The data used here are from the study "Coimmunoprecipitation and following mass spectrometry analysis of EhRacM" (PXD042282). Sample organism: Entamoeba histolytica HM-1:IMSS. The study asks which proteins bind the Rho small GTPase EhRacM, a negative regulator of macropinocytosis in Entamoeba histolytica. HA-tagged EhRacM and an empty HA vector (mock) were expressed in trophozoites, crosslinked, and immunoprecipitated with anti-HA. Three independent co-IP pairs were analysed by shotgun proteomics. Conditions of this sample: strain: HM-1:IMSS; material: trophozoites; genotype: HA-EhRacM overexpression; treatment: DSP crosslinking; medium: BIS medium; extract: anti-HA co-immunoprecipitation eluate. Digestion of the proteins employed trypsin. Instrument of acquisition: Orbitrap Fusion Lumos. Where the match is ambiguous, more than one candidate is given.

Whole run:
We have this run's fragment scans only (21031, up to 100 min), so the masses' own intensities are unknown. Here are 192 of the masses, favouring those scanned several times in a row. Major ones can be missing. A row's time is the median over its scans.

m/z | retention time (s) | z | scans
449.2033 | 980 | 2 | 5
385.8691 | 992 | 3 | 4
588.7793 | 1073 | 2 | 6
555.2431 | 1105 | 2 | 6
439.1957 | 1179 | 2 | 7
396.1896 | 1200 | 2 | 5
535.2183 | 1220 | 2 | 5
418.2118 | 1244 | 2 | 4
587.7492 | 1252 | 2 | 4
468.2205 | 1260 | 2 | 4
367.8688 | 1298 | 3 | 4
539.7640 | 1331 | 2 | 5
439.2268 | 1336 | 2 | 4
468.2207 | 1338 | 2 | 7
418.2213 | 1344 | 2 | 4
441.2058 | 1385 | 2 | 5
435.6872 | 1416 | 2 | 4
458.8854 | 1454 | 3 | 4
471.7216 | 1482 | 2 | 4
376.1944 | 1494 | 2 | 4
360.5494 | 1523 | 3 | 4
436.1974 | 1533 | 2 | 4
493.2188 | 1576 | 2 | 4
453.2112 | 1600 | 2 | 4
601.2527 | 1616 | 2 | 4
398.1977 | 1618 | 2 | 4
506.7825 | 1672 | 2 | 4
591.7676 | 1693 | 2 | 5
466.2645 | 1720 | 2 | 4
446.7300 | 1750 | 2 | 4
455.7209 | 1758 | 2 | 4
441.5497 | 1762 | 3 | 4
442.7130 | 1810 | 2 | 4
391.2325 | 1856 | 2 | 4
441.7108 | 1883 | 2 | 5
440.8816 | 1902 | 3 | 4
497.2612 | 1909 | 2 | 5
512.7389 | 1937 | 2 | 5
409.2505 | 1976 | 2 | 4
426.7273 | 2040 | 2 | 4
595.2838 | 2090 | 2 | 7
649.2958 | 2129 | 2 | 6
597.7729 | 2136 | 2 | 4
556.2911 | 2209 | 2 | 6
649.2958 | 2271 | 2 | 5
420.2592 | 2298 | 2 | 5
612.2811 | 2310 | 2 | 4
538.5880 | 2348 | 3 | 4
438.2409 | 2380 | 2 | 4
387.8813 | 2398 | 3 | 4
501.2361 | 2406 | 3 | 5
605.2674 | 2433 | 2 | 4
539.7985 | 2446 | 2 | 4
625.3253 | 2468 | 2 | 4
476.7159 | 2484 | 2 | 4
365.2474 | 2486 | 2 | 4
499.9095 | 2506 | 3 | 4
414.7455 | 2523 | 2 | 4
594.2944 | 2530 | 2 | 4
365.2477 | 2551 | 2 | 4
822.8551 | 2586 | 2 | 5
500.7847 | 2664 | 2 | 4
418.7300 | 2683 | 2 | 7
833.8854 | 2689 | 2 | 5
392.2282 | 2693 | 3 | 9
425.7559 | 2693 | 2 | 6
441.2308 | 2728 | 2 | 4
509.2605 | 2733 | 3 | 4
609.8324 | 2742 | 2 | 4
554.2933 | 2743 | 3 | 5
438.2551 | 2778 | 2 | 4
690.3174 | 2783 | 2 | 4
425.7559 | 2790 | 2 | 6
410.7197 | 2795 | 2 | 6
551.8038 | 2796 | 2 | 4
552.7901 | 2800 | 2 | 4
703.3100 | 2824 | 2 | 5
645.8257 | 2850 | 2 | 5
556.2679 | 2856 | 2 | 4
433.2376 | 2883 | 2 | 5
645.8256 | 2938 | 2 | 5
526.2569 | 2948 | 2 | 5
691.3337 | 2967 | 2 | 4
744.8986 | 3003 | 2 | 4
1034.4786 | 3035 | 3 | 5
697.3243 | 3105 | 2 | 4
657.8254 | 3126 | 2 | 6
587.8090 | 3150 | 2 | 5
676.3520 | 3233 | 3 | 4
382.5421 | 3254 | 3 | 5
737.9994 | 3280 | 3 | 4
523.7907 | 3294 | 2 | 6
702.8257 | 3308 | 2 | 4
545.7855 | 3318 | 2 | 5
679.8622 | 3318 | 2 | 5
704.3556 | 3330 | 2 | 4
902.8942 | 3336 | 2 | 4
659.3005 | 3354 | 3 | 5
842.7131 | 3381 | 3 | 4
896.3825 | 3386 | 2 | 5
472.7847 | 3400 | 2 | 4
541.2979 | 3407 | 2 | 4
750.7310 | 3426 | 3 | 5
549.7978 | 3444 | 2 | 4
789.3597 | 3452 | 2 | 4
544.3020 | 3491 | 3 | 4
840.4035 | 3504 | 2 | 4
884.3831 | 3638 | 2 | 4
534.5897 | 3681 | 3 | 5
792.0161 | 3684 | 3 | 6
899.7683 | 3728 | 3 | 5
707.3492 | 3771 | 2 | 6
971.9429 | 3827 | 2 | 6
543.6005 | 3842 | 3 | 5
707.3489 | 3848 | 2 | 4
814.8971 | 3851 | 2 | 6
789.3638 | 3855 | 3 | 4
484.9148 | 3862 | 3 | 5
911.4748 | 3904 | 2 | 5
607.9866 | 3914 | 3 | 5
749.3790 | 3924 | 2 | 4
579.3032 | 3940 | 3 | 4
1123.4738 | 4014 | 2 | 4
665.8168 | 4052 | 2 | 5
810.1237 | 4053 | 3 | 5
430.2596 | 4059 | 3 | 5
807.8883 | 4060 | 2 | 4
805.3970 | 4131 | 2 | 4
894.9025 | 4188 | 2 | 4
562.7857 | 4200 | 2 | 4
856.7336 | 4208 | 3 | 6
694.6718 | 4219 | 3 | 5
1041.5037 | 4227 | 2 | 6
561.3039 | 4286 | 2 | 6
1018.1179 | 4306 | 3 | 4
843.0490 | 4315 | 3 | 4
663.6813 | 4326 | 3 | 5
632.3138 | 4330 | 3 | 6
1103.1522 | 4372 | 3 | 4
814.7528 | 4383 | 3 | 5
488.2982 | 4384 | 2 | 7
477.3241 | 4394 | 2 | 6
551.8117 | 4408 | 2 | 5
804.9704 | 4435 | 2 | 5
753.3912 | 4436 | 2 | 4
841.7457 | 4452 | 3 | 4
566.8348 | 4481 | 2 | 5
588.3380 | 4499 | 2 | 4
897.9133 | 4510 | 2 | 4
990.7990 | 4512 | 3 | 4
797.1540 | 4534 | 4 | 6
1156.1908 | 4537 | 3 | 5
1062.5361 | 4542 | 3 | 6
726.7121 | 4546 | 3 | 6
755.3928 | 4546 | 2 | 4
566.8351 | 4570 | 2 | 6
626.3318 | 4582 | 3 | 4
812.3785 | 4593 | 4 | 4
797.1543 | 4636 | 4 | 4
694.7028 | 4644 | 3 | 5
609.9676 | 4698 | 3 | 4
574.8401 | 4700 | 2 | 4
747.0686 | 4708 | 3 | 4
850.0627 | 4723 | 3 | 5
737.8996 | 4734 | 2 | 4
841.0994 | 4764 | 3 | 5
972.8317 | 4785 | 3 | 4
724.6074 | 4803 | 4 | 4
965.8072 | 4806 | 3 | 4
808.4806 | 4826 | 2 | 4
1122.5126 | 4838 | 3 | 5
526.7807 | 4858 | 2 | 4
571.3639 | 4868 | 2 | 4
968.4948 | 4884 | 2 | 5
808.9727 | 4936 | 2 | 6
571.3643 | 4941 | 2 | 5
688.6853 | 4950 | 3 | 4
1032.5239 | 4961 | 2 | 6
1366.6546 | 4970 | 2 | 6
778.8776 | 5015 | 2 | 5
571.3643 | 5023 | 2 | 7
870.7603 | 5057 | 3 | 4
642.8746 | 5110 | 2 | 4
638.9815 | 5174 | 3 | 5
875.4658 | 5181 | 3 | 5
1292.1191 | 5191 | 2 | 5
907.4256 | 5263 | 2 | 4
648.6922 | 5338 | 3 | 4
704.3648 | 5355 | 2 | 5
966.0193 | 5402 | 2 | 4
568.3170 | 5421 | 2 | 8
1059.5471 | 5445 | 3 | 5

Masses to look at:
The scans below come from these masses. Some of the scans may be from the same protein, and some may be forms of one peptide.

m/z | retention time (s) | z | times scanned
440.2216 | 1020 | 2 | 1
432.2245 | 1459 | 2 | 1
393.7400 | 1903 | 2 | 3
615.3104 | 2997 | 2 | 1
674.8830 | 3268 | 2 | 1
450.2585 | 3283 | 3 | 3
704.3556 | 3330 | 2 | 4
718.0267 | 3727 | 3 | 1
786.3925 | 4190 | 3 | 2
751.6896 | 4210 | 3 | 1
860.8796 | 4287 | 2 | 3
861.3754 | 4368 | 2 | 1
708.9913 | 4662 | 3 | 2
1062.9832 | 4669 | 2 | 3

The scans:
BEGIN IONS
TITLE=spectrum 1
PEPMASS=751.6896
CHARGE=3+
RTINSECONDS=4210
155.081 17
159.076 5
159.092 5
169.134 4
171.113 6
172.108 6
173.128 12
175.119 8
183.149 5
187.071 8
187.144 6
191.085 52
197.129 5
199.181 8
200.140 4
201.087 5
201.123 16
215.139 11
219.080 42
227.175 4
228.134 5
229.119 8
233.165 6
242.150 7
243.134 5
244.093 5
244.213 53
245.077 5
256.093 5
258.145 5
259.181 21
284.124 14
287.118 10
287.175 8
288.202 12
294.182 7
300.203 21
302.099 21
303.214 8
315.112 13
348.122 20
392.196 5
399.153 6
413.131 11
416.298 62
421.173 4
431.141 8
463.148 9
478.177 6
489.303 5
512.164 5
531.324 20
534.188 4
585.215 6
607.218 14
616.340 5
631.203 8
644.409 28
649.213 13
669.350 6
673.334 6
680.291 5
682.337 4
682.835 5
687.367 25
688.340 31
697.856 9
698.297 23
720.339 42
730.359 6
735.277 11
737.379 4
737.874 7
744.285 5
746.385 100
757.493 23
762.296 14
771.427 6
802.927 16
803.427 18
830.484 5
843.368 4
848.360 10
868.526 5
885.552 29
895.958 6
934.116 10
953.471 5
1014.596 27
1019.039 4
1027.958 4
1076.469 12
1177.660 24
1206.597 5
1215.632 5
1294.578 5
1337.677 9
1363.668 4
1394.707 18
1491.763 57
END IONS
Fragment assignments: 303.21 (y2 +RK), 416.30 (y3 +I), 531.32 (y4 +D), 644.41 (y5 +L), 757.49 (y6 +L), 885.55 (y7 +Q), 1014.60 (y8 +E), 1177.66 (y9 +Y), 1337.68 (y10 +C[Carbamidomethyl]), 669.35 (y10^2), 1394.71 (y11 +G), 697.86 (y11^2), 1491.76 (y12 +P), 746.39 (y12^2), 802.93 (y13^2 +L), 895.96 (y15^2 +AD), 953.47 (y16^2 +D), 219.08 (b2 +M[Oxidation]A), 348.12 (b3 +E), 463.15 (b4 +D), 534.19 (b5 +A), 649.21 (b6 +D), 762.30 (b7 +L), 200.14 (y3-17^2), 868.53 (y7-17), 737.38 (y12-18^2), 737.87 (y12-17^2), 155.08 (b2-64), 284.12 (b3-64), 399.15 (b4-64), 585.22 (b6-64), 631.20 (b6-18), 698.30 (b7-64), 744.29 (b7-18), 191.09 (a2), 730.36 (parent-64^3), 159.08 (int DA-28), 187.07 (int DA), 199.18 (int LL-28), 201.09 (int AE), 201.12 (int DL-28), 227.18 (int LL), 229.12 (int DL), 242.15 (int QL), 245.08 (int ED), 302.10 (int DAD), 315.11 (int PGC[Carbamidomethyl]), 421.17 (int YEQ), 431.14 (int EDAD), 478.18 (int PGC[Carbamidomethyl]Y), 607.22 (int PGC[Carbamidomethyl]YE), 735.28 (int PGC[Carbamidomethyl]YEQ), 803.43 (y13^2+i)
Call: M[Oxidation]AEDADLPGC[Carbamidomethyl]YEQLLDIRK
Assignment confidence: 99%
Other contenders: none found

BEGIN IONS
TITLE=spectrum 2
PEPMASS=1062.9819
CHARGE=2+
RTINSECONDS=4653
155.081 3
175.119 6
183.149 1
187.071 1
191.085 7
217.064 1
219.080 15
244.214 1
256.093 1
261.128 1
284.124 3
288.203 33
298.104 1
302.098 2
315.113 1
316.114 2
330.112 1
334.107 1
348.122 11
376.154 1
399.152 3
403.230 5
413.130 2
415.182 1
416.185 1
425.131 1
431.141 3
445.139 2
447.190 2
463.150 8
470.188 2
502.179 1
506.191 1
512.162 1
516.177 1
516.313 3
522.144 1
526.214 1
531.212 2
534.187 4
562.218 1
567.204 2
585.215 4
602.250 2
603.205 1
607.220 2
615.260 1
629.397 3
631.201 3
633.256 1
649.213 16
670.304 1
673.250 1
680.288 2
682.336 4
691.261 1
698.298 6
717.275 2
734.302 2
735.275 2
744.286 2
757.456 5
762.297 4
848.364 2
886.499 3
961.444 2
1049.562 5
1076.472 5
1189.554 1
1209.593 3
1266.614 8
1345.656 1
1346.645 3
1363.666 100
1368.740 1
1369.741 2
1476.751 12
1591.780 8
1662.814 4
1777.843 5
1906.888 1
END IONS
Relative to scan 1, the neutral mass is about 128.10 Da lighter. The peaks in common include that scan's b2, b3, b4, b5, b6 and b7. Moved by the same mass: that scan's y2 to 175.12 (y1 here), y3 to 288.20 (y2 here), y4 to 403.23 (y3 here), y5 to 516.31 (y4 here), y6 to 629.40 (y5 here).
Fragment assignments: 175.12 (y1 +R), 288.20 (y2 +I), 403.23 (y3 +D), 516.31 (y4 +L), 629.40 (y5 +L), 757.46 (y6 +Q), 886.50 (y7 +E), 1049.56 (y8 +Y), 1209.59 (y9 +C[Carbamidomethyl]), 1266.61 (y10 +G), 1363.67 (y11 +P), 682.34 (y11^2), 1476.75 (y12 +L), 1591.78 (y13 +D), 1662.81 (y14 +A), 1777.84 (y15 +D), 1906.89 (y16 +E), 219.08 (b2 +M[Oxidation]A), 348.12 (b3 +E), 463.15 (b4 +D), 534.19 (b5 +A), 649.21 (b6 +D), 762.30 (b7 +L), 1345.66 (y11-18), 1346.65 (y11-17), 155.08 (b2-64), 284.12 (b3-64), 330.11 (b3-18), 399.15 (b4-64), 445.14 (b4-18), 470.19 (b5-64), 516.18 (b5-18), 585.22 (b6-64), 631.20 (b6-18), 698.30 (b7-64), 744.29 (b7-18), 191.09 (a2), 506.19 (a5), 734.30 (a7), 187.07 (int DA), 298.10 (int AED-18), 302.10 (int DAD), 315.11 (int PGC[Carbamidomethyl]), 316.11 (int AED), 415.18 (int DADL), 431.14 (int EDAD), 607.22 (int PGC[Carbamidomethyl]YE), 735.28 (int PGC[Carbamidomethyl]YEQ)
Call: M[Oxidation]AEDADLPGC[Carbamidomethyl]YEQLLDIR
Assignment confidence: 99%
Other contenders: none found

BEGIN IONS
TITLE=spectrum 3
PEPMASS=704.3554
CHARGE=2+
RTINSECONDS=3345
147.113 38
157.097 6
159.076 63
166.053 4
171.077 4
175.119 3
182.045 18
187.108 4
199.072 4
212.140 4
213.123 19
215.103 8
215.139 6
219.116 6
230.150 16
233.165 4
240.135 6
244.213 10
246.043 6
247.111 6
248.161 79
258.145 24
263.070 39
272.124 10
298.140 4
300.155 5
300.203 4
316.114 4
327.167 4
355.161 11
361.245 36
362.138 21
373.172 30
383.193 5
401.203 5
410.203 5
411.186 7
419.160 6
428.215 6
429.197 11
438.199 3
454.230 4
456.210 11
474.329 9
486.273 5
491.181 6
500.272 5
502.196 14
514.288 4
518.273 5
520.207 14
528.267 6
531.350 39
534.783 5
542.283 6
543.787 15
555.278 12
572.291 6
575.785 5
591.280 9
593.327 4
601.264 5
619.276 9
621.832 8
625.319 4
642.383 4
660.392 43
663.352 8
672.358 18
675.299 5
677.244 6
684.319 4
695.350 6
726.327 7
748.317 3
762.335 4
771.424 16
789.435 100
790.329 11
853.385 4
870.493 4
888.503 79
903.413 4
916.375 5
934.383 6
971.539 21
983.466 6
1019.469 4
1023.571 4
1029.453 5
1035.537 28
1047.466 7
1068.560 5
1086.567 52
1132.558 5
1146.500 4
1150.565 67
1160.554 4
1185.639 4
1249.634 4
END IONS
Fragment assignments: 147.11 (y1 +K), 248.16 (y2 +T), 361.25 (y3 +I), 474.33 (y4 +L), 531.35 (y5 +G), 660.39 (y6 +E), 789.44 (y7 +E), 888.50 (y8 +V), 1035.54 (y9 +M[Oxidation]), 518.27 (y9^2), 1150.57 (y10 +D), 575.79 (y10^2), 1249.63 (y11 +V), 625.32 (y11^2), 159.08 (b2 +TG), 258.15 (b3 +V), 373.17 (b4 +D), 520.21 (b5 +M[Oxidation]), 619.28 (b6 +V), 748.32 (b7 +E), 934.38 (b9 +EG), 1047.47 (b10 +L), 1160.55 (b11 +I), 642.38 (y6-18), 771.42 (y7-18), 870.49 (y8-18), 971.54 (y9-64), 486.27 (y9-64^2), 1086.57 (y10-64), 1132.56 (y10-18), 543.79 (y10-64^2), 1185.64 (y11-64), 240.14 (b3-18), 355.16 (b4-18), 456.21 (b5-64), 502.20 (b5-18), 555.28 (b6-64), 601.26 (b6-18), 684.32 (b7-64), 916.38 (b9-18), 983.47 (b10-64), 1029.45 (b10-18), 230.15 (a3), 591.28 (a6), 1019.47 (a10), 672.36 (parent-64^2), 695.35 (parent-18^2), 157.10 (int GV), 187.11 (int VD-28), 215.10 (int VD), 215.14 (int IT), 219.12 (int M[Oxidation]V-28), 247.11 (int M[Oxidation]V), 263.07 (int DM[Oxidation]), 272.12 (int GVD), 300.16 (int EGL), 316.11 (int EEG), 362.14 (int VDM[Oxidation]), 419.16 (int GVDM[Oxidation]), 429.20 (int EEGL), 491.18 (int DM[Oxidation]VE)
Call: TGVDM[Oxidation]VEEGLITK
Assignment confidence: 99%
Other contenders: none found

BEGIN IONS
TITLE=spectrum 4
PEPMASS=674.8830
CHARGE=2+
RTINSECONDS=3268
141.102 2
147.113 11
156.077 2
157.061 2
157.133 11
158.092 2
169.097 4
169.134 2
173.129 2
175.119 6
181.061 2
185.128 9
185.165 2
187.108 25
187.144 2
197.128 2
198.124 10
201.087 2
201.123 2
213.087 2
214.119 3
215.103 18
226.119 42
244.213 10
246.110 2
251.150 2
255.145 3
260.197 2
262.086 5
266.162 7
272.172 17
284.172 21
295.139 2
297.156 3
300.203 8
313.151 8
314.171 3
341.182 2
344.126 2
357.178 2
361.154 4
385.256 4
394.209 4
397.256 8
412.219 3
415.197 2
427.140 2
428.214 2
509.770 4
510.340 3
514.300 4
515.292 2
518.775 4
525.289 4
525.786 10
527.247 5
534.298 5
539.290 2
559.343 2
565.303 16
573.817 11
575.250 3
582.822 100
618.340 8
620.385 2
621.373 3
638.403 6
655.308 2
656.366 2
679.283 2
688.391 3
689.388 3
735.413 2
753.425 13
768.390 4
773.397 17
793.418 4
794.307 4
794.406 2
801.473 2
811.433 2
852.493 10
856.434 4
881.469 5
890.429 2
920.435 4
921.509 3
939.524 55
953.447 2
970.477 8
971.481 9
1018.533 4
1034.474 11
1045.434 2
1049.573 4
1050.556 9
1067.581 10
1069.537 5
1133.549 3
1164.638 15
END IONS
Fragment assignments: 147.11 (y1 +K), 284.17 (y2 +H), 397.26 (y3 +L), 510.34 (y4 +L), 638.40 (y5 +Q), 753.43 (y6 +D), 852.49 (y7 +V), 939.52 (y8 +S), 1067.58 (y9 +Q), 534.30 (y9^2), 1164.64 (y10 +P), 582.82 (y10^2), 618.34 (y11^2 +A), 185.13 (b2 +IA), 266.16 (y2-18), 621.37 (y5-17), 735.41 (y6-18), 921.51 (y8-18), 1049.57 (y9-18), 1050.56 (y9-17), 525.29 (y9-18^2), 525.79 (y9-17^2), 573.82 (y10-18^2), 157.13 (a2), 141.10 (int AP-28), 169.10 (int AP), 187.11 (int SV), 198.12 (int PQ-28), 215.10 (int VD), 226.12 (int PQ), 251.15 (int LH), 295.14 (int PQS-18), 297.16 (int APQ), 313.15 (int PQS), 357.18 (int DQL), 412.22 (int PQSV), 527.25 (int PQSVD), 655.31 (int PQSVDQ)
Call: IAPQSVDQLLHK
Assignment confidence: 99%
Other contenders: none found

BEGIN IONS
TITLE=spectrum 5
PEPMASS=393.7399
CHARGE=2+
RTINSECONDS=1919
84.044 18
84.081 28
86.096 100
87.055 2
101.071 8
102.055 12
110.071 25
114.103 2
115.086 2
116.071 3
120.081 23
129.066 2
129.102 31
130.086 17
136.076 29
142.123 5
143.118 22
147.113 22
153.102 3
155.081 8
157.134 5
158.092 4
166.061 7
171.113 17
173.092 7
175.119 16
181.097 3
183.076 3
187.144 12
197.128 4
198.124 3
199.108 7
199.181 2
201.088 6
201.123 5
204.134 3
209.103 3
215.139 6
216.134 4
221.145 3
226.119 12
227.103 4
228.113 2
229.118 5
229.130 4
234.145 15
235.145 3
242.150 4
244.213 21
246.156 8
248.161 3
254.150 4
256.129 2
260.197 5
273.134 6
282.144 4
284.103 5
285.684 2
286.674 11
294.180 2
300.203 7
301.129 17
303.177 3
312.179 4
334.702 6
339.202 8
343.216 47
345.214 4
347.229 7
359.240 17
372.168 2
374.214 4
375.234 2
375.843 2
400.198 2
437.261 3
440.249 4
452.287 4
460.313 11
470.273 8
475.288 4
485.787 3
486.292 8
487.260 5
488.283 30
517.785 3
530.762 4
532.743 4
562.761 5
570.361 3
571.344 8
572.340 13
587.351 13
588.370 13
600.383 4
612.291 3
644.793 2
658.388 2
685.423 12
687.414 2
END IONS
Fragment assignments: 147.11 (y1 +K), 234.15 (y2 +S), 347.23 (y3 +I), 460.31 (y4 +I), 588.37 (y5 +Q), 685.42 (y6 +P), 343.22 (y6^2), 199.11 (b2 +TP), 440.25 (b4 +QI), 129.10 (y1-18), 130.09 (y1-17), 216.13 (y2-18), 570.36 (y5-18), 571.34 (y5-17), 285.68 (y5-18^2), 334.70 (y6-17^2), 181.10 (b2-18), 171.11 (a2), 339.20 (int PQI), 452.29 (int PQII), 84.04 (immonium Q-17), 84.08 (immonium K-17), 86.10 (immonium L/I), 101.07 (immonium Q)
Call: TPQIISK
Assignment confidence: 99%
Other contenders: none found

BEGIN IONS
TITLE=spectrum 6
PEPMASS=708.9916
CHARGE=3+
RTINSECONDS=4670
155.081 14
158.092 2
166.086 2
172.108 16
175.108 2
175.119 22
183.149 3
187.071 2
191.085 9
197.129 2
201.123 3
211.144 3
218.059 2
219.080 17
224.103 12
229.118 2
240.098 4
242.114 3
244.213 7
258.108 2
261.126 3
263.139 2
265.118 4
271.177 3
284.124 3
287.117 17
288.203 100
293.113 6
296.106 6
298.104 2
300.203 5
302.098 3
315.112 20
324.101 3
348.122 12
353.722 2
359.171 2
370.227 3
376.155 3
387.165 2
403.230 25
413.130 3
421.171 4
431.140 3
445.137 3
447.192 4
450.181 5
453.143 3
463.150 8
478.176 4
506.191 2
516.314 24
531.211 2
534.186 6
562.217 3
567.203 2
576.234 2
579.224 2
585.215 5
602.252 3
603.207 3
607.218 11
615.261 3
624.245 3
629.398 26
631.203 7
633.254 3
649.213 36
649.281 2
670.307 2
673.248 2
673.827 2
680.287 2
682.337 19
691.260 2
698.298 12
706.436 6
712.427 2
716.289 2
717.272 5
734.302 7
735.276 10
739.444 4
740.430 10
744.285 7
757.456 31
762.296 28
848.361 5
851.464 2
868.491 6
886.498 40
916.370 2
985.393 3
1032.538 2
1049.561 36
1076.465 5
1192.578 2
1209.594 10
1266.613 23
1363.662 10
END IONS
Same neutral mass as scan 2, in a different charge state and at about the same time. Shared peaks include that scan's y5, y6, y7, y8, y9, y10, y11 and y11^2.
Fragment assignments: 175.12 (y1 +R), 288.20 (y2 +I), 403.23 (y3 +D), 516.31 (y4 +L), 629.40 (y5 +L), 757.46 (y6 +Q), 886.50 (y7 +E), 1049.56 (y8 +Y), 1209.59 (y9 +C[Carbamidomethyl]), 1266.61 (y10 +G), 1363.66 (y11 +P), 682.34 (y11^2), 219.08 (b2 +M[Oxidation]A), 348.12 (b3 +E), 463.15 (b4 +D), 534.19 (b5 +A), 649.21 (b6 +D), 762.30 (b7 +L), 916.37 (b9 +PG), 158.09 (y1-17), 271.18 (y2-17), 739.44 (y6-18), 740.43 (y6-17), 370.23 (y6-18^2), 868.49 (y7-18), 1032.54 (y8-17), 673.83 (y11-17^2), 155.08 (b2-64), 284.12 (b3-64), 445.14 (b4-18), 585.22 (b6-64), 631.20 (b6-18), 698.30 (b7-64), 744.29 (b7-18), 191.09 (a2), 506.19 (a5), 734.30 (a7), 183.15 (int LP-28), 187.07 (int DA), 201.12 (int DL-28), 211.14 (int LP), 218.06 (int GC[Carbamidomethyl]), 229.12 (int DL), 240.10 (int EQ-18), 258.11 (int EQ), 265.12 (int YE-28), 293.11 (int YE), 296.11 (int C[Carbamidomethyl]Y-28), 302.10 (int DAD), 315.11 (int PGC[Carbamidomethyl]), 324.10 (int C[Carbamidomethyl]Y), 421.17 (int YEQ), 431.14 (int EDAD), 453.14 (int C[Carbamidomethyl]YE), 478.18 (int PGC[Carbamidomethyl]Y), 607.22 (int PGC[Carbamidomethyl]YE), 735.28 (int PGC[Carbamidomethyl]YEQ)
Call: M[Oxidation]AEDADLPGC[Carbamidomethyl]YEQLLDIR
Assignment confidence: 99%
Other contenders: none found

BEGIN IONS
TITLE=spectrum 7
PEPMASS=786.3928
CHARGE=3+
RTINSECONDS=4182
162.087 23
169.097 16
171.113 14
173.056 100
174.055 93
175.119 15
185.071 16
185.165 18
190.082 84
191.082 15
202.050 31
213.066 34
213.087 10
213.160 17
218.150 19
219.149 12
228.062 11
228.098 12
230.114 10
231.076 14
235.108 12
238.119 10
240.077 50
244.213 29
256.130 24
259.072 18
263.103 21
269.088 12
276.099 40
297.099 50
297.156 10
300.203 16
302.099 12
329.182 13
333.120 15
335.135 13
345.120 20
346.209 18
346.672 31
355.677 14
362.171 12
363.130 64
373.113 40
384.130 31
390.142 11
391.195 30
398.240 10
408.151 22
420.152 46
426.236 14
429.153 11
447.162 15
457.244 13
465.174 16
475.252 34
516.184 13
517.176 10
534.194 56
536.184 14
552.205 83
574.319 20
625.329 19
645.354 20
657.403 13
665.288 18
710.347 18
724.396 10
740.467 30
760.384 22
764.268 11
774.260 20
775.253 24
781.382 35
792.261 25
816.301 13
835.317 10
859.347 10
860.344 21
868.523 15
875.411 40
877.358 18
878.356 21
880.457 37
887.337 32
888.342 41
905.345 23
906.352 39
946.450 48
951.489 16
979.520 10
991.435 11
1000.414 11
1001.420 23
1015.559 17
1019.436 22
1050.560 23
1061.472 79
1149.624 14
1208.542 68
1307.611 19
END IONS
Fragment assignments: 218.15 (y2 +AK), 346.21 (y3 +Q), 475.25 (y4 +E), 574.32 (y5 +V), 645.35 (y6 +A), 760.38 (y7 +D), 875.41 (y8 +D), 946.45 (y9 +A), 1061.47 (y10 +D), 1208.54 (y11 +F), 1307.61 (y12 +V), 171.11 (b2 +GL), 426.24 (b5 +PAS), 880.46 (b11), 951.49 (b12 +A), 1050.56 (b13 +V), 1149.62 (b14 +V), 329.18 (y3-17), 457.24 (y4-18), 398.24 (a5), 230.11 (int ATG), 238.12 (int PAS-18), 256.13 (int PAS), 297.16 (int PGAA), 302.10 (int DAD), 362.17 (int VFD)
Call: GLPASPGAATGAVVFDADDAVEQAK
Assignment confidence: 99%
Other contenders: none found

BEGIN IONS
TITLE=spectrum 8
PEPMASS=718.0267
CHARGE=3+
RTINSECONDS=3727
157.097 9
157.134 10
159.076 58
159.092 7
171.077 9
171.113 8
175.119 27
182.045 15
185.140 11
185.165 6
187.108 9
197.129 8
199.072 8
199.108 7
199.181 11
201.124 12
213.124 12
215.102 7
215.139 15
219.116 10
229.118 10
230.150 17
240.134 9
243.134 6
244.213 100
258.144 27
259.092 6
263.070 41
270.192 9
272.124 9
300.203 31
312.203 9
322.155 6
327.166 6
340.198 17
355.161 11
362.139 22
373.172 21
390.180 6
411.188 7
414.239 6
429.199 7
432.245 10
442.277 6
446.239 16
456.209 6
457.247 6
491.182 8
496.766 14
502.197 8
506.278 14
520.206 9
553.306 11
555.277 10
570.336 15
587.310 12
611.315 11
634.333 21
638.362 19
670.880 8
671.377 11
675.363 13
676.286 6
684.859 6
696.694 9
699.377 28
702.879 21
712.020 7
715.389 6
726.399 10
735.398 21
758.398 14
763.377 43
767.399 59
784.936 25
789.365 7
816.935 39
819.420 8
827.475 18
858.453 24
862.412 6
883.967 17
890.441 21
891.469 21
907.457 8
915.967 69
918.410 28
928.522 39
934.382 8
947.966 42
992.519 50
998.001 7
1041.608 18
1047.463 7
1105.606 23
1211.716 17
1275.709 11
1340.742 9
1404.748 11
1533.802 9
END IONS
Against scan 3, this peptide measures about 744.36 Da heavier. Shared peaks include that scan's b2, b3, b4, b5, b9 and b10. Moved by the same mass: scan 3's y1 to 891.47 (y7 here), y2 to 992.52 (y8 here), y3 to 1105.61 (y9 here), y5 to 1275.71 (y11 here), y6 to 1404.75 (y12 here).
Fragment assignments: 175.12 (y1 +R), 322.16 (y2 +M[Oxidation]), 506.28 (y4 +AI), 634.33 (y5 +Q), 763.38 (y6 +E), 891.47 (y7 +K), 446.24 (y7^2), 992.52 (y8 +T), 496.77 (y8^2), 1105.61 (y9 +I), 553.31 (y9^2), 1275.71 (y11 +GL), 638.36 (y11^2), 1404.75 (y12 +E), 702.88 (y12^2), 1533.80 (y13 +E), 767.40 (y13^2), 816.94 (y14^2 +V), 947.97 (y16^2 +DM[Oxidation]), 159.08 (b2 +TG), 258.14 (b3 +V), 373.17 (b4 +D), 520.21 (b5 +M[Oxidation]), 934.38 (b9), 1047.46 (b10 +L), 915.97 (b17^2), 442.28 (y4-64), 570.34 (y5-64), 699.38 (y6-64), 827.48 (y7-64), 414.24 (y7-64^2), 928.52 (y8-64), 1041.61 (y9-64), 1211.72 (y11-64), 670.88 (y12-64^2), 735.40 (y13-64^2), 758.40 (y13-18^2), 784.94 (y14-64^2), 240.13 (b3-18), 355.16 (b4-18), 456.21 (b5-64), 502.20 (b5-18), 555.28 (b6-64), 907.46 (b17-17^2), 230.15 (a3), 696.69 (parent-64^3), 712.02 (parent-18^3), 157.10 (int GV), 171.11 (int GL), 187.11 (int VD-28), 197.13 (int IT-18), 201.12 (int VE-28), 215.10 (int VD), 215.14 (int IT), 229.12 (int VE), 259.09 (int EE), 263.07 (int DM[Oxidation]), 272.12 (int GVD), 362.14 (int VDM[Oxidation]), 429.20 (int EEGL), 491.18 (int DM[Oxidation]VE), 671.38 (y12-64^2+i)
Call: TGVDM[Oxidation]VEEGLITKEQAIM[Oxidation]R
Assignment confidence: 99%
Other contenders: none found

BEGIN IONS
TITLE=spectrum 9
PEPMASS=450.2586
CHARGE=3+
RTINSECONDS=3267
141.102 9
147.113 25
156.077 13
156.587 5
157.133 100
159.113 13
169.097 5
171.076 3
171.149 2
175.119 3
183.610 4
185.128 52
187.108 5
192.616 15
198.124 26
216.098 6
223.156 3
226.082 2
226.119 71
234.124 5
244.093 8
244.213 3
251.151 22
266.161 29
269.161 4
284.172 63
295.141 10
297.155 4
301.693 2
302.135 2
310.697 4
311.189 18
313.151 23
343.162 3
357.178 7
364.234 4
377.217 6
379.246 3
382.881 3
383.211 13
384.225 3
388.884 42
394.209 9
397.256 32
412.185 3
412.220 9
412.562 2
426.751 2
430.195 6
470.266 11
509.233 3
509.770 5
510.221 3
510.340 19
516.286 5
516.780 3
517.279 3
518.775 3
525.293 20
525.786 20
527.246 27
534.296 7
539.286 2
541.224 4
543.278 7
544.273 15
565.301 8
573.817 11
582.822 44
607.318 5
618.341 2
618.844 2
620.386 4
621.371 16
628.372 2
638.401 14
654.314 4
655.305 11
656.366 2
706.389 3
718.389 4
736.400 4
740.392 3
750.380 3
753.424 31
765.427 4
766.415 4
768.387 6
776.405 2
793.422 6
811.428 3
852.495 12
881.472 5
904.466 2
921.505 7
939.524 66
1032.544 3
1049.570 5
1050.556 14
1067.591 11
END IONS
Same neutral mass as scan 4, in a different charge state and at about the same time. Shared peaks include scan 4's y5, y6, y7, y8, y9, y9^2, y10^2 and y11^2.
Fragment assignments: 147.11 (y1 +K), 284.17 (y2 +H), 397.26 (y3 +L), 510.34 (y4 +L), 638.40 (y5 +Q), 753.42 (y6 +D), 377.22 (y6^2), 852.50 (y7 +V), 426.75 (y7^2), 939.52 (y8 +S), 470.27 (y8^2), 1067.59 (y9 +Q), 534.30 (y9^2), 582.82 (y10^2 +P), 388.88 (y10^3), 618.34 (y11^2 +A), 412.56 (y11^3), 185.13 (b2 +IA), 266.16 (y2-18), 379.25 (y3-18), 621.37 (y5-17), 311.19 (y5-17^2), 736.40 (y6-17), 1049.57 (y9-18), 1050.56 (y9-17), 525.29 (y9-18^2), 525.79 (y9-17^2), 573.82 (y10-18^2), 157.13 (a2), 141.10 (int AP-28), 159.11 (int SV-28), 169.10 (int AP), 187.11 (int SV), 198.12 (int PQ-28), 216.10 (int QS), 223.16 (int LH-28), 226.12 (int PQ), 244.09 (int DQ), 251.15 (int LH), 295.14 (int PQS-18), 297.16 (int APQ), 302.14 (int SVD), 313.15 (int PQS), 343.16 (int VDQ), 357.18 (int DQL), 364.23 (int LLH), 412.22 (int PQSV), 430.20 (int QSVD), 527.25 (int PQSVD), 655.31 (int PQSVDQ), 618.84 (y11^2+i)
Call: IAPQSVDQLLHK
Assignment confidence: 99%
Other contenders: none found

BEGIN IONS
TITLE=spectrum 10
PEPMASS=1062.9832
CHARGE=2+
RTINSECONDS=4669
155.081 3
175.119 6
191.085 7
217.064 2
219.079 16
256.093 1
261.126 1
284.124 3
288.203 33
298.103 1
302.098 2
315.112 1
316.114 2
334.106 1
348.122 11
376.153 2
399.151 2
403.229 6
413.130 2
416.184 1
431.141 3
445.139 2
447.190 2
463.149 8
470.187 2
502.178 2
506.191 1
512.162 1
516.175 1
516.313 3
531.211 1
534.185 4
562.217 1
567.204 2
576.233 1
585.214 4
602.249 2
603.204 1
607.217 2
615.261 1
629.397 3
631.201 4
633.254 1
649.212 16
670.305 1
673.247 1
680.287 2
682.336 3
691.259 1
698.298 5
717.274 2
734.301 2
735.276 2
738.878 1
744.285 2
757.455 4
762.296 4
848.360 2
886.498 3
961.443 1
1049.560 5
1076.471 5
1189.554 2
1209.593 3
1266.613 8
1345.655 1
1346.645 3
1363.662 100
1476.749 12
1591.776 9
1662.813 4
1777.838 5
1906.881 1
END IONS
The same neutral mass as scan 6, at another charge and at about the same time. Recurring here: scan 6's y5, y6, y7, y8, y9, y10, y11 and y11^2.
Fragment assignments: 175.12 (y1 +R), 288.20 (y2 +I), 403.23 (y3 +D), 516.31 (y4 +L), 629.40 (y5 +L), 757.46 (y6 +Q), 886.50 (y7 +E), 1049.56 (y8 +Y), 1209.59 (y9 +C[Carbamidomethyl]), 1266.61 (y10 +G), 1363.66 (y11 +P), 682.34 (y11^2), 1476.75 (y12 +L), 738.88 (y12^2), 1591.78 (y13 +D), 1662.81 (y14 +A), 1777.84 (y15 +D), 1906.88 (y16 +E), 219.08 (b2 +M[Oxidation]A), 348.12 (b3 +E), 463.15 (b4 +D), 534.19 (b5 +A), 649.21 (b6 +D), 762.30 (b7 +L), 1345.66 (y11-18), 1346.65 (y11-17), 155.08 (b2-64), 284.12 (b3-64), 399.15 (b4-64), 445.14 (b4-18), 470.19 (b5-64), 516.18 (b5-18), 585.21 (b6-64), 631.20 (b6-18), 698.30 (b7-64), 744.29 (b7-18), 191.09 (a2), 506.19 (a5), 734.30 (a7), 298.10 (int AED-18), 302.10 (int DAD), 315.11 (int PGC[Carbamidomethyl]), 316.11 (int AED), 431.14 (int EDAD), 607.22 (int PGC[Carbamidomethyl]YE), 735.28 (int PGC[Carbamidomethyl]YEQ)
Call: M[Oxidation]AEDADLPGC[Carbamidomethyl]YEQLLDIR
Assignment confidence: 99%
Other contenders: none found

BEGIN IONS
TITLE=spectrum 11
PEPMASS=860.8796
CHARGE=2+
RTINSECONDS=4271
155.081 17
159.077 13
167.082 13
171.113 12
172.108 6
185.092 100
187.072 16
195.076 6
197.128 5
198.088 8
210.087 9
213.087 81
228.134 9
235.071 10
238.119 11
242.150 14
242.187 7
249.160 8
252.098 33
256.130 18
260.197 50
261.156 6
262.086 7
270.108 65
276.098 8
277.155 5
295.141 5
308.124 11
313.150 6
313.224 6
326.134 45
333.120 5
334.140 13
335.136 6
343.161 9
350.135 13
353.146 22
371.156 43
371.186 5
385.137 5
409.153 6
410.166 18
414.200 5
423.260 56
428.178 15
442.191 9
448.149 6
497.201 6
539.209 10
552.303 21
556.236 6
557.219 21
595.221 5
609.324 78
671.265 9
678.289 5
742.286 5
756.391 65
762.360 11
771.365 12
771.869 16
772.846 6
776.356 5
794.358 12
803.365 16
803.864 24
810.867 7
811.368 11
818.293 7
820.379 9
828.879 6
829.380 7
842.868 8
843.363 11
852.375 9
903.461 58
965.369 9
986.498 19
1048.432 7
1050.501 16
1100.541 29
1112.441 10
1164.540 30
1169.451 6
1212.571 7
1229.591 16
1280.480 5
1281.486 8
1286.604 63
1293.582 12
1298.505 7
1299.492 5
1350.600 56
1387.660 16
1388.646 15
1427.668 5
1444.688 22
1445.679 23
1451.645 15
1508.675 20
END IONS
Fragment assignments: 260.20 (y2 +LK), 423.26 (y3 +Y), 552.30 (y4 +E), 609.32 (y5 +G), 756.39 (y6 +F), 903.46 (y7 +F), 1050.50 (y8 +M[Oxidation]), 1164.54 (y9 +N), 1293.58 (y10 +E), 1350.60 (y11 +G), 1451.65 (y12 +T), 1508.68 (y13 +G), 803.37 (y14^2 +P), 213.09 (b2 +DP), 270.11 (b3 +G), 371.16 (b4 +T), 428.18 (b5 +G), 557.22 (b6 +E), 671.27 (b7 +N), 818.29 (b8 +M[Oxidation]), 965.37 (b9 +F), 1112.44 (b10 +F), 1169.45 (b11 +G), 1298.51 (b12 +E), 242.19 (y2-18), 986.50 (y8-64), 1100.54 (y9-64), 1229.59 (y10-64), 1286.60 (y11-64), 1387.66 (y12-64), 771.37 (y14-64^2), 794.36 (y14-18^2), 195.08 (b2-18), 252.10 (b3-18), 353.15 (b4-18), 410.17 (b5-18), 539.21 (b6-18), 1048.43 (b10-64), 1280.48 (b12-18), 185.09 (a2), 343.16 (a4), 828.88 (parent-64^2), 852.38 (parent-17^2), 155.08 (int PG), 159.08 (int GT), 187.07 (int GE), 238.12 (int PGT-18), 249.16 (int YL-28), 256.13 (int PGT), 262.09 (int NM[Oxidation]), 277.16 (int YL), 313.15 (int PGTG), 334.14 (int FGE), 350.14 (int GEY), 409.15 (int NM[Oxidation]F), 442.19 (int PGTGE), 448.15 (int GENM[Oxidation]), 497.20 (int FGEY), 556.24 (int PGTGEN), 771.87 (y14-64^2+i), 803.86 (y14^2+i), 829.38 (parent-64^2+i)
Call: DPGTGENM[Oxidation]FFGEYLK
Assignment confidence: 99%
Other contenders: none found

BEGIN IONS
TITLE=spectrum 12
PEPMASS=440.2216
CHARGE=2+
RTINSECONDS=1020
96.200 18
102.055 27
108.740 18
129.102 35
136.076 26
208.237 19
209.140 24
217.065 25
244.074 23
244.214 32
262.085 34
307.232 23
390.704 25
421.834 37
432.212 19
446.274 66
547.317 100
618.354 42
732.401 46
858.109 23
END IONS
Fragment assignments: 446.27 (y4), 547.32 (y5 +T), 618.35 (y6 +A), 732.40 (y7 +N), 262.09 (b2 +M[Oxidation]N), 244.07 (b2-18)
Call: M[Oxidation]NATATVR
Assignment confidence: 99%
Other contenders: none found

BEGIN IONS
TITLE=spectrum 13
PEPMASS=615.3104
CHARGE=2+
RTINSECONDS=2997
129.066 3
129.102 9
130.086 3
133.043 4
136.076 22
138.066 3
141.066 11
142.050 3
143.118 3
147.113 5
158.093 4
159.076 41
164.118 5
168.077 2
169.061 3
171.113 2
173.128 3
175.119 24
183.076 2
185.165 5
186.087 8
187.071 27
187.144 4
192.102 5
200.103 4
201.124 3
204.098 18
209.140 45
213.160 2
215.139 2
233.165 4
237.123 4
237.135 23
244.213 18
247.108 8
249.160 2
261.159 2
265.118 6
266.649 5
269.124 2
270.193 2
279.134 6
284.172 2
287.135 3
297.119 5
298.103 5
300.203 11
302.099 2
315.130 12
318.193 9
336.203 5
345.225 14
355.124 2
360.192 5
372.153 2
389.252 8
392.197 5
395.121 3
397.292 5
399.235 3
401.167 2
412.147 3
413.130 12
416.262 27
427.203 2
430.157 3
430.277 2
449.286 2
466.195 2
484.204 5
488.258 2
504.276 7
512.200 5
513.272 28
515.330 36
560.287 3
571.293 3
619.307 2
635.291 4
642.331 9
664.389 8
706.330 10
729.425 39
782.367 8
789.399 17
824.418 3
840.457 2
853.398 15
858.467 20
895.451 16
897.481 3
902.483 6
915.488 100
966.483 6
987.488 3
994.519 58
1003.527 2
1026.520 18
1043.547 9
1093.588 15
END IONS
Fragment assignments: 175.12 (y1 +R), 345.23 (y3 +GI), 416.26 (y4 +A), 515.33 (y5 +V), 729.43 (y7 +DV), 858.47 (y8 +E), 915.49 (y9 +G), 1043.55 (y10 +Q), 187.07 (b2 +N[Deamidated]A), 315.13 (b3 +Q), 372.15 (b4 +G), 158.09 (y1-17), 270.19 (y2-18), 399.24 (y4-17), 840.46 (y8-18), 897.48 (y9-18), 1026.52 (y10-17), 513.27 (y10-18^2), 169.06 (b2-18), 297.12 (b3-18), 298.10 (b3-17), 355.12 (b4-17), 159.08 (a2), 287.14 (a3), 129.07 (int AG), 143.12 (int VA-28), 171.11 (int VA), 186.09 (int QG), 200.10 (int AQ), 302.10 (int GED), 401.17 (int GEDV), 430.16 (int QGED)
Call: N[Deamidated]AQGEDVVAGIR
Assignment confidence: 95%
Other contenders: none found

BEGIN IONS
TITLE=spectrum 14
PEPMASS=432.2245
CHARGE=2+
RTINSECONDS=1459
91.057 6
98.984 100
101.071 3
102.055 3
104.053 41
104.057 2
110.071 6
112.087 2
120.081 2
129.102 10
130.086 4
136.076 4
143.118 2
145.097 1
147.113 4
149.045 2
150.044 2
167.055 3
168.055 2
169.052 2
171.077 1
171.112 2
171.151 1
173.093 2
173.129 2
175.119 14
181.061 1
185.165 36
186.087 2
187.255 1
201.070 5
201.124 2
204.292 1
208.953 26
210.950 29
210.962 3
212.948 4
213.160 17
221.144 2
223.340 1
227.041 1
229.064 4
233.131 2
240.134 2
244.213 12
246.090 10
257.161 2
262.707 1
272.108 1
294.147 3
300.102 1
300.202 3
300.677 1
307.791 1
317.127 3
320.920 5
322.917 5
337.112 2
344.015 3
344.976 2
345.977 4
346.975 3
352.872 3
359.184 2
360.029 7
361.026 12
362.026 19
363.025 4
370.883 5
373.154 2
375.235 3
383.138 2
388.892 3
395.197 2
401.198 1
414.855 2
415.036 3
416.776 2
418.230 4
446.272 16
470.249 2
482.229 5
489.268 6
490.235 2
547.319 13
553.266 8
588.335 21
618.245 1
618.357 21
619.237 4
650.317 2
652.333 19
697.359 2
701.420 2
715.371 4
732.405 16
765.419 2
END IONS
Relative to scan 12, this peptide measures about 15.99 Da lighter. Shared peaks include scan 12's y4, y5, y6 and y7. Moved by the same mass: that scan's b2 to 246.09.
Fragment assignments: 175.12 (y1 +R), 375.24 (y3 +TV), 446.27 (y4 +A), 547.32 (y5 +T), 618.36 (y6 +A), 732.41 (y7 +N), 246.09 (b2 +MN), 317.13 (b3 +A), 257.16 (y2-17), 300.68 (y6-18^2), 715.37 (y7-17), 229.06 (b2-17), 300.10 (b3-17), 104.05 (immonium M), 112.09 (immonium R-17)
Call: MNATATVR
Assignment confidence: 99%
Other contenders: none found
Further peaks fit a co-eluting peptide: VIVASTM[Oxidation]K (2+), giving 147.11 (y1), 213.16 (b2), 294.15 (y2), 395.20 (y3), 482.23 (y4), 553.27 (y5), 652.33 (y6), 765.42 (y7)

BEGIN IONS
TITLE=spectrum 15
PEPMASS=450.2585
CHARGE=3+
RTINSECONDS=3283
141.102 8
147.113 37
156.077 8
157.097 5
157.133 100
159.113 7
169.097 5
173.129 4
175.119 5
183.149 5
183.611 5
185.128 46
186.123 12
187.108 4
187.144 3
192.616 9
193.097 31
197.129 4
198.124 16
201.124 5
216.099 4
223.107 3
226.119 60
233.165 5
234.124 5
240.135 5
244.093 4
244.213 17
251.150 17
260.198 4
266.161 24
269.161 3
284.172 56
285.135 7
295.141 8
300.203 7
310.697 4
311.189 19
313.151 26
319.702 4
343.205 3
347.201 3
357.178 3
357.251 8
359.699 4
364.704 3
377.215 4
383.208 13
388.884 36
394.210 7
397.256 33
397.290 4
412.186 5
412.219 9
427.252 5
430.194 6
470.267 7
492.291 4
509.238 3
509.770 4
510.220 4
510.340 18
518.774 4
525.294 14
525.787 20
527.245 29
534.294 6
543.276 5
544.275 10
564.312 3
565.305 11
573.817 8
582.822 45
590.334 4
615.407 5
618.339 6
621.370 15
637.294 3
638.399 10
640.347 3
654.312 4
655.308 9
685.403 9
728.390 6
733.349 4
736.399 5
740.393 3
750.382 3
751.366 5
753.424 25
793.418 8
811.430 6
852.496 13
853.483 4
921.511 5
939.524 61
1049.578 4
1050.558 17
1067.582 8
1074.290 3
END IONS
The same precursor as scan 9 and at about the same time. Shared peaks include scan 9's y7, y8, y8^2, y9, y9^2, y10^2, y10^3 and y11^2.
Fragment assignments: 147.11 (y1 +K), 284.17 (y2 +H), 397.26 (y3 +L), 510.34 (y4 +L), 638.40 (y5 +Q), 319.70 (y5^2), 753.42 (y6 +D), 377.22 (y6^2), 852.50 (y7 +V), 939.52 (y8 +S), 470.27 (y8^2), 1067.58 (y9 +Q), 534.29 (y9^2), 582.82 (y10^2 +P), 388.88 (y10^3), 618.34 (y11^2 +A), 185.13 (b2 +IA), 266.16 (y2-18), 621.37 (y5-17), 311.19 (y5-17^2), 736.40 (y6-17), 921.51 (y8-18), 1049.58 (y9-18), 1050.56 (y9-17), 525.29 (y9-18^2), 525.79 (y9-17^2), 573.82 (y10-18^2), 157.13 (a2), 141.10 (int AP-28), 159.11 (int SV-28), 169.10 (int AP), 187.11 (int SV), 198.12 (int PQ-28), 216.10 (int QS), 226.12 (int PQ), 244.09 (int DQ), 251.15 (int LH), 295.14 (int PQS-18), 313.15 (int PQS), 357.18 (int DQL), 412.22 (int PQSV), 430.19 (int QSVD), 492.29 (int QLLH), 527.25 (int PQSVD), 655.31 (int PQSVDQ)
Call: IAPQSVDQLLHK
Assignment confidence: 99%
Other contenders: none found

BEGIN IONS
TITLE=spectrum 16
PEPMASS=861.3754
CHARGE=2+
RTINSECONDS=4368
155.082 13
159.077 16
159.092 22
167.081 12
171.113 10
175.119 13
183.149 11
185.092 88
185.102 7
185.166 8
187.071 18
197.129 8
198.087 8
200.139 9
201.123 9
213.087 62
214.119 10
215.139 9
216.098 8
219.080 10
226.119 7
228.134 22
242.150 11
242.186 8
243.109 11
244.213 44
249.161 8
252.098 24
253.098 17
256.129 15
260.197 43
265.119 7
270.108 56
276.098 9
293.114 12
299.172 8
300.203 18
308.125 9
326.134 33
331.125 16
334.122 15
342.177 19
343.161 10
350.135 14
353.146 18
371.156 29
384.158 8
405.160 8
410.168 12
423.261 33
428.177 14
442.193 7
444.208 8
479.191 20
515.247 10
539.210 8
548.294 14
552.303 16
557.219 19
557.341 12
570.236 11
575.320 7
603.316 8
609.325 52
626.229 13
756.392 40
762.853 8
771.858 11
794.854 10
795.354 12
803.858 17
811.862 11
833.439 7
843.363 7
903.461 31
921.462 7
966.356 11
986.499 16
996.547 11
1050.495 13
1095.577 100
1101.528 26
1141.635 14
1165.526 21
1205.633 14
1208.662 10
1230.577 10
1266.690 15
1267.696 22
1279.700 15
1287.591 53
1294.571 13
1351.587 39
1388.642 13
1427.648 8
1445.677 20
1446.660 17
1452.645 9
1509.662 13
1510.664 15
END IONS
Compared with scan 11, this peptide measures about 0.99 Da heavier. The peaks in common include that scan's b6, y2, y3, y4, y5, y6, y7 and y8. Shifted by that mass: that scan's b9 to 966.36, y9 to 1165.53, y10 to 1294.57, y11 to 1351.59, y12 to 1452.65.
Fragment assignments: 260.20 (y2 +LK), 423.26 (y3 +Y), 552.30 (y4 +E), 609.33 (y5 +G), 756.39 (y6 +F), 903.46 (y7 +F), 1050.50 (y8 +M[Oxidation]), 1165.53 (y9 +N[Deamidated]), 1294.57 (y10 +E), 1351.59 (y11 +G), 1452.65 (y12 +T), 1509.66 (y13 +G), 803.86 (y14^2 +P), 213.09 (b2 +DP), 270.11 (b3 +G), 371.16 (b4 +T), 428.18 (b5 +G), 557.22 (b6 +E), 966.36 (b9 +N[Deamidated]M[Oxidation]F), 242.19 (y2-18), 986.50 (y8-64), 1101.53 (y9-64), 1287.59 (y11-64), 1388.64 (y12-64), 771.86 (y14-64^2), 794.85 (y14-18^2), 252.10 (b3-18), 353.15 (b4-18), 410.17 (b5-18), 539.21 (b6-18), 185.09 (a2), 343.16 (a4), 198.09 (int GTG-18), 216.10 (int GTG), 256.13 (int PGT), 350.14 (int GEY), 442.19 (int PGTGE), 795.35 (y14-18^2+i), 1510.66 (y13+i)
Call: DPGTGEN[Deamidated]M[Oxidation]FFGEYLK
Assignment confidence: 99%
Other contenders: none found

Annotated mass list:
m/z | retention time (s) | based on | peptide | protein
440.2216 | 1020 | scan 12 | M[Oxidation]NATATVR | PPDK
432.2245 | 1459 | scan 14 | MNATATVR | PPDK
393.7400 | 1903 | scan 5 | TPQIISK | PPDK
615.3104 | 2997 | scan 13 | N[Deamidated]AQGEDVVAGIR | PPDK
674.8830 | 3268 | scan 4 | IAPQSVDQLLHK | PPDK
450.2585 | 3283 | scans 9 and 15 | IAPQSVDQLLHK | PPDK
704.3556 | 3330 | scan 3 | TGVDM[Oxidation]VEEGLITK | PPDK
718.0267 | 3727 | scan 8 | TGVDM[Oxidation]VEEGLITKEQAIM[Oxidation]R | PPDK
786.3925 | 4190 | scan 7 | GLPASPGAATGAVVFDADDAVEQAK | PPDK
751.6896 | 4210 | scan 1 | M[Oxidation]AEDADLPGC[Carbamidomethyl]YEQLLDIRK | PPDK
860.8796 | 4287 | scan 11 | DPGTGENM[Oxidation]FFGEYLK | PPDK
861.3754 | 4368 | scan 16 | DPGTGEN[Deamidated]M[Oxidation]FFGEYLK | PPDK
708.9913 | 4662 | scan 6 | M[Oxidation]AEDADLPGC[Carbamidomethyl]YEQLLDIR | PPDK
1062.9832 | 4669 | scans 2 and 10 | M[Oxidation]AEDADLPGC[Carbamidomethyl]YEQLLDIR | PPDK

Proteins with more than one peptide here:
- Scans 1, 2, 3, 4, 5, 6, 7, 8, 9, 10, 11, 12, 13, 14, 15 and 16: 10 peptides of Pyruvate, phosphate dikinase (PPDK, P37213). These scans cover residues 260-312, 343-381 and 395-419 of its 885 residues.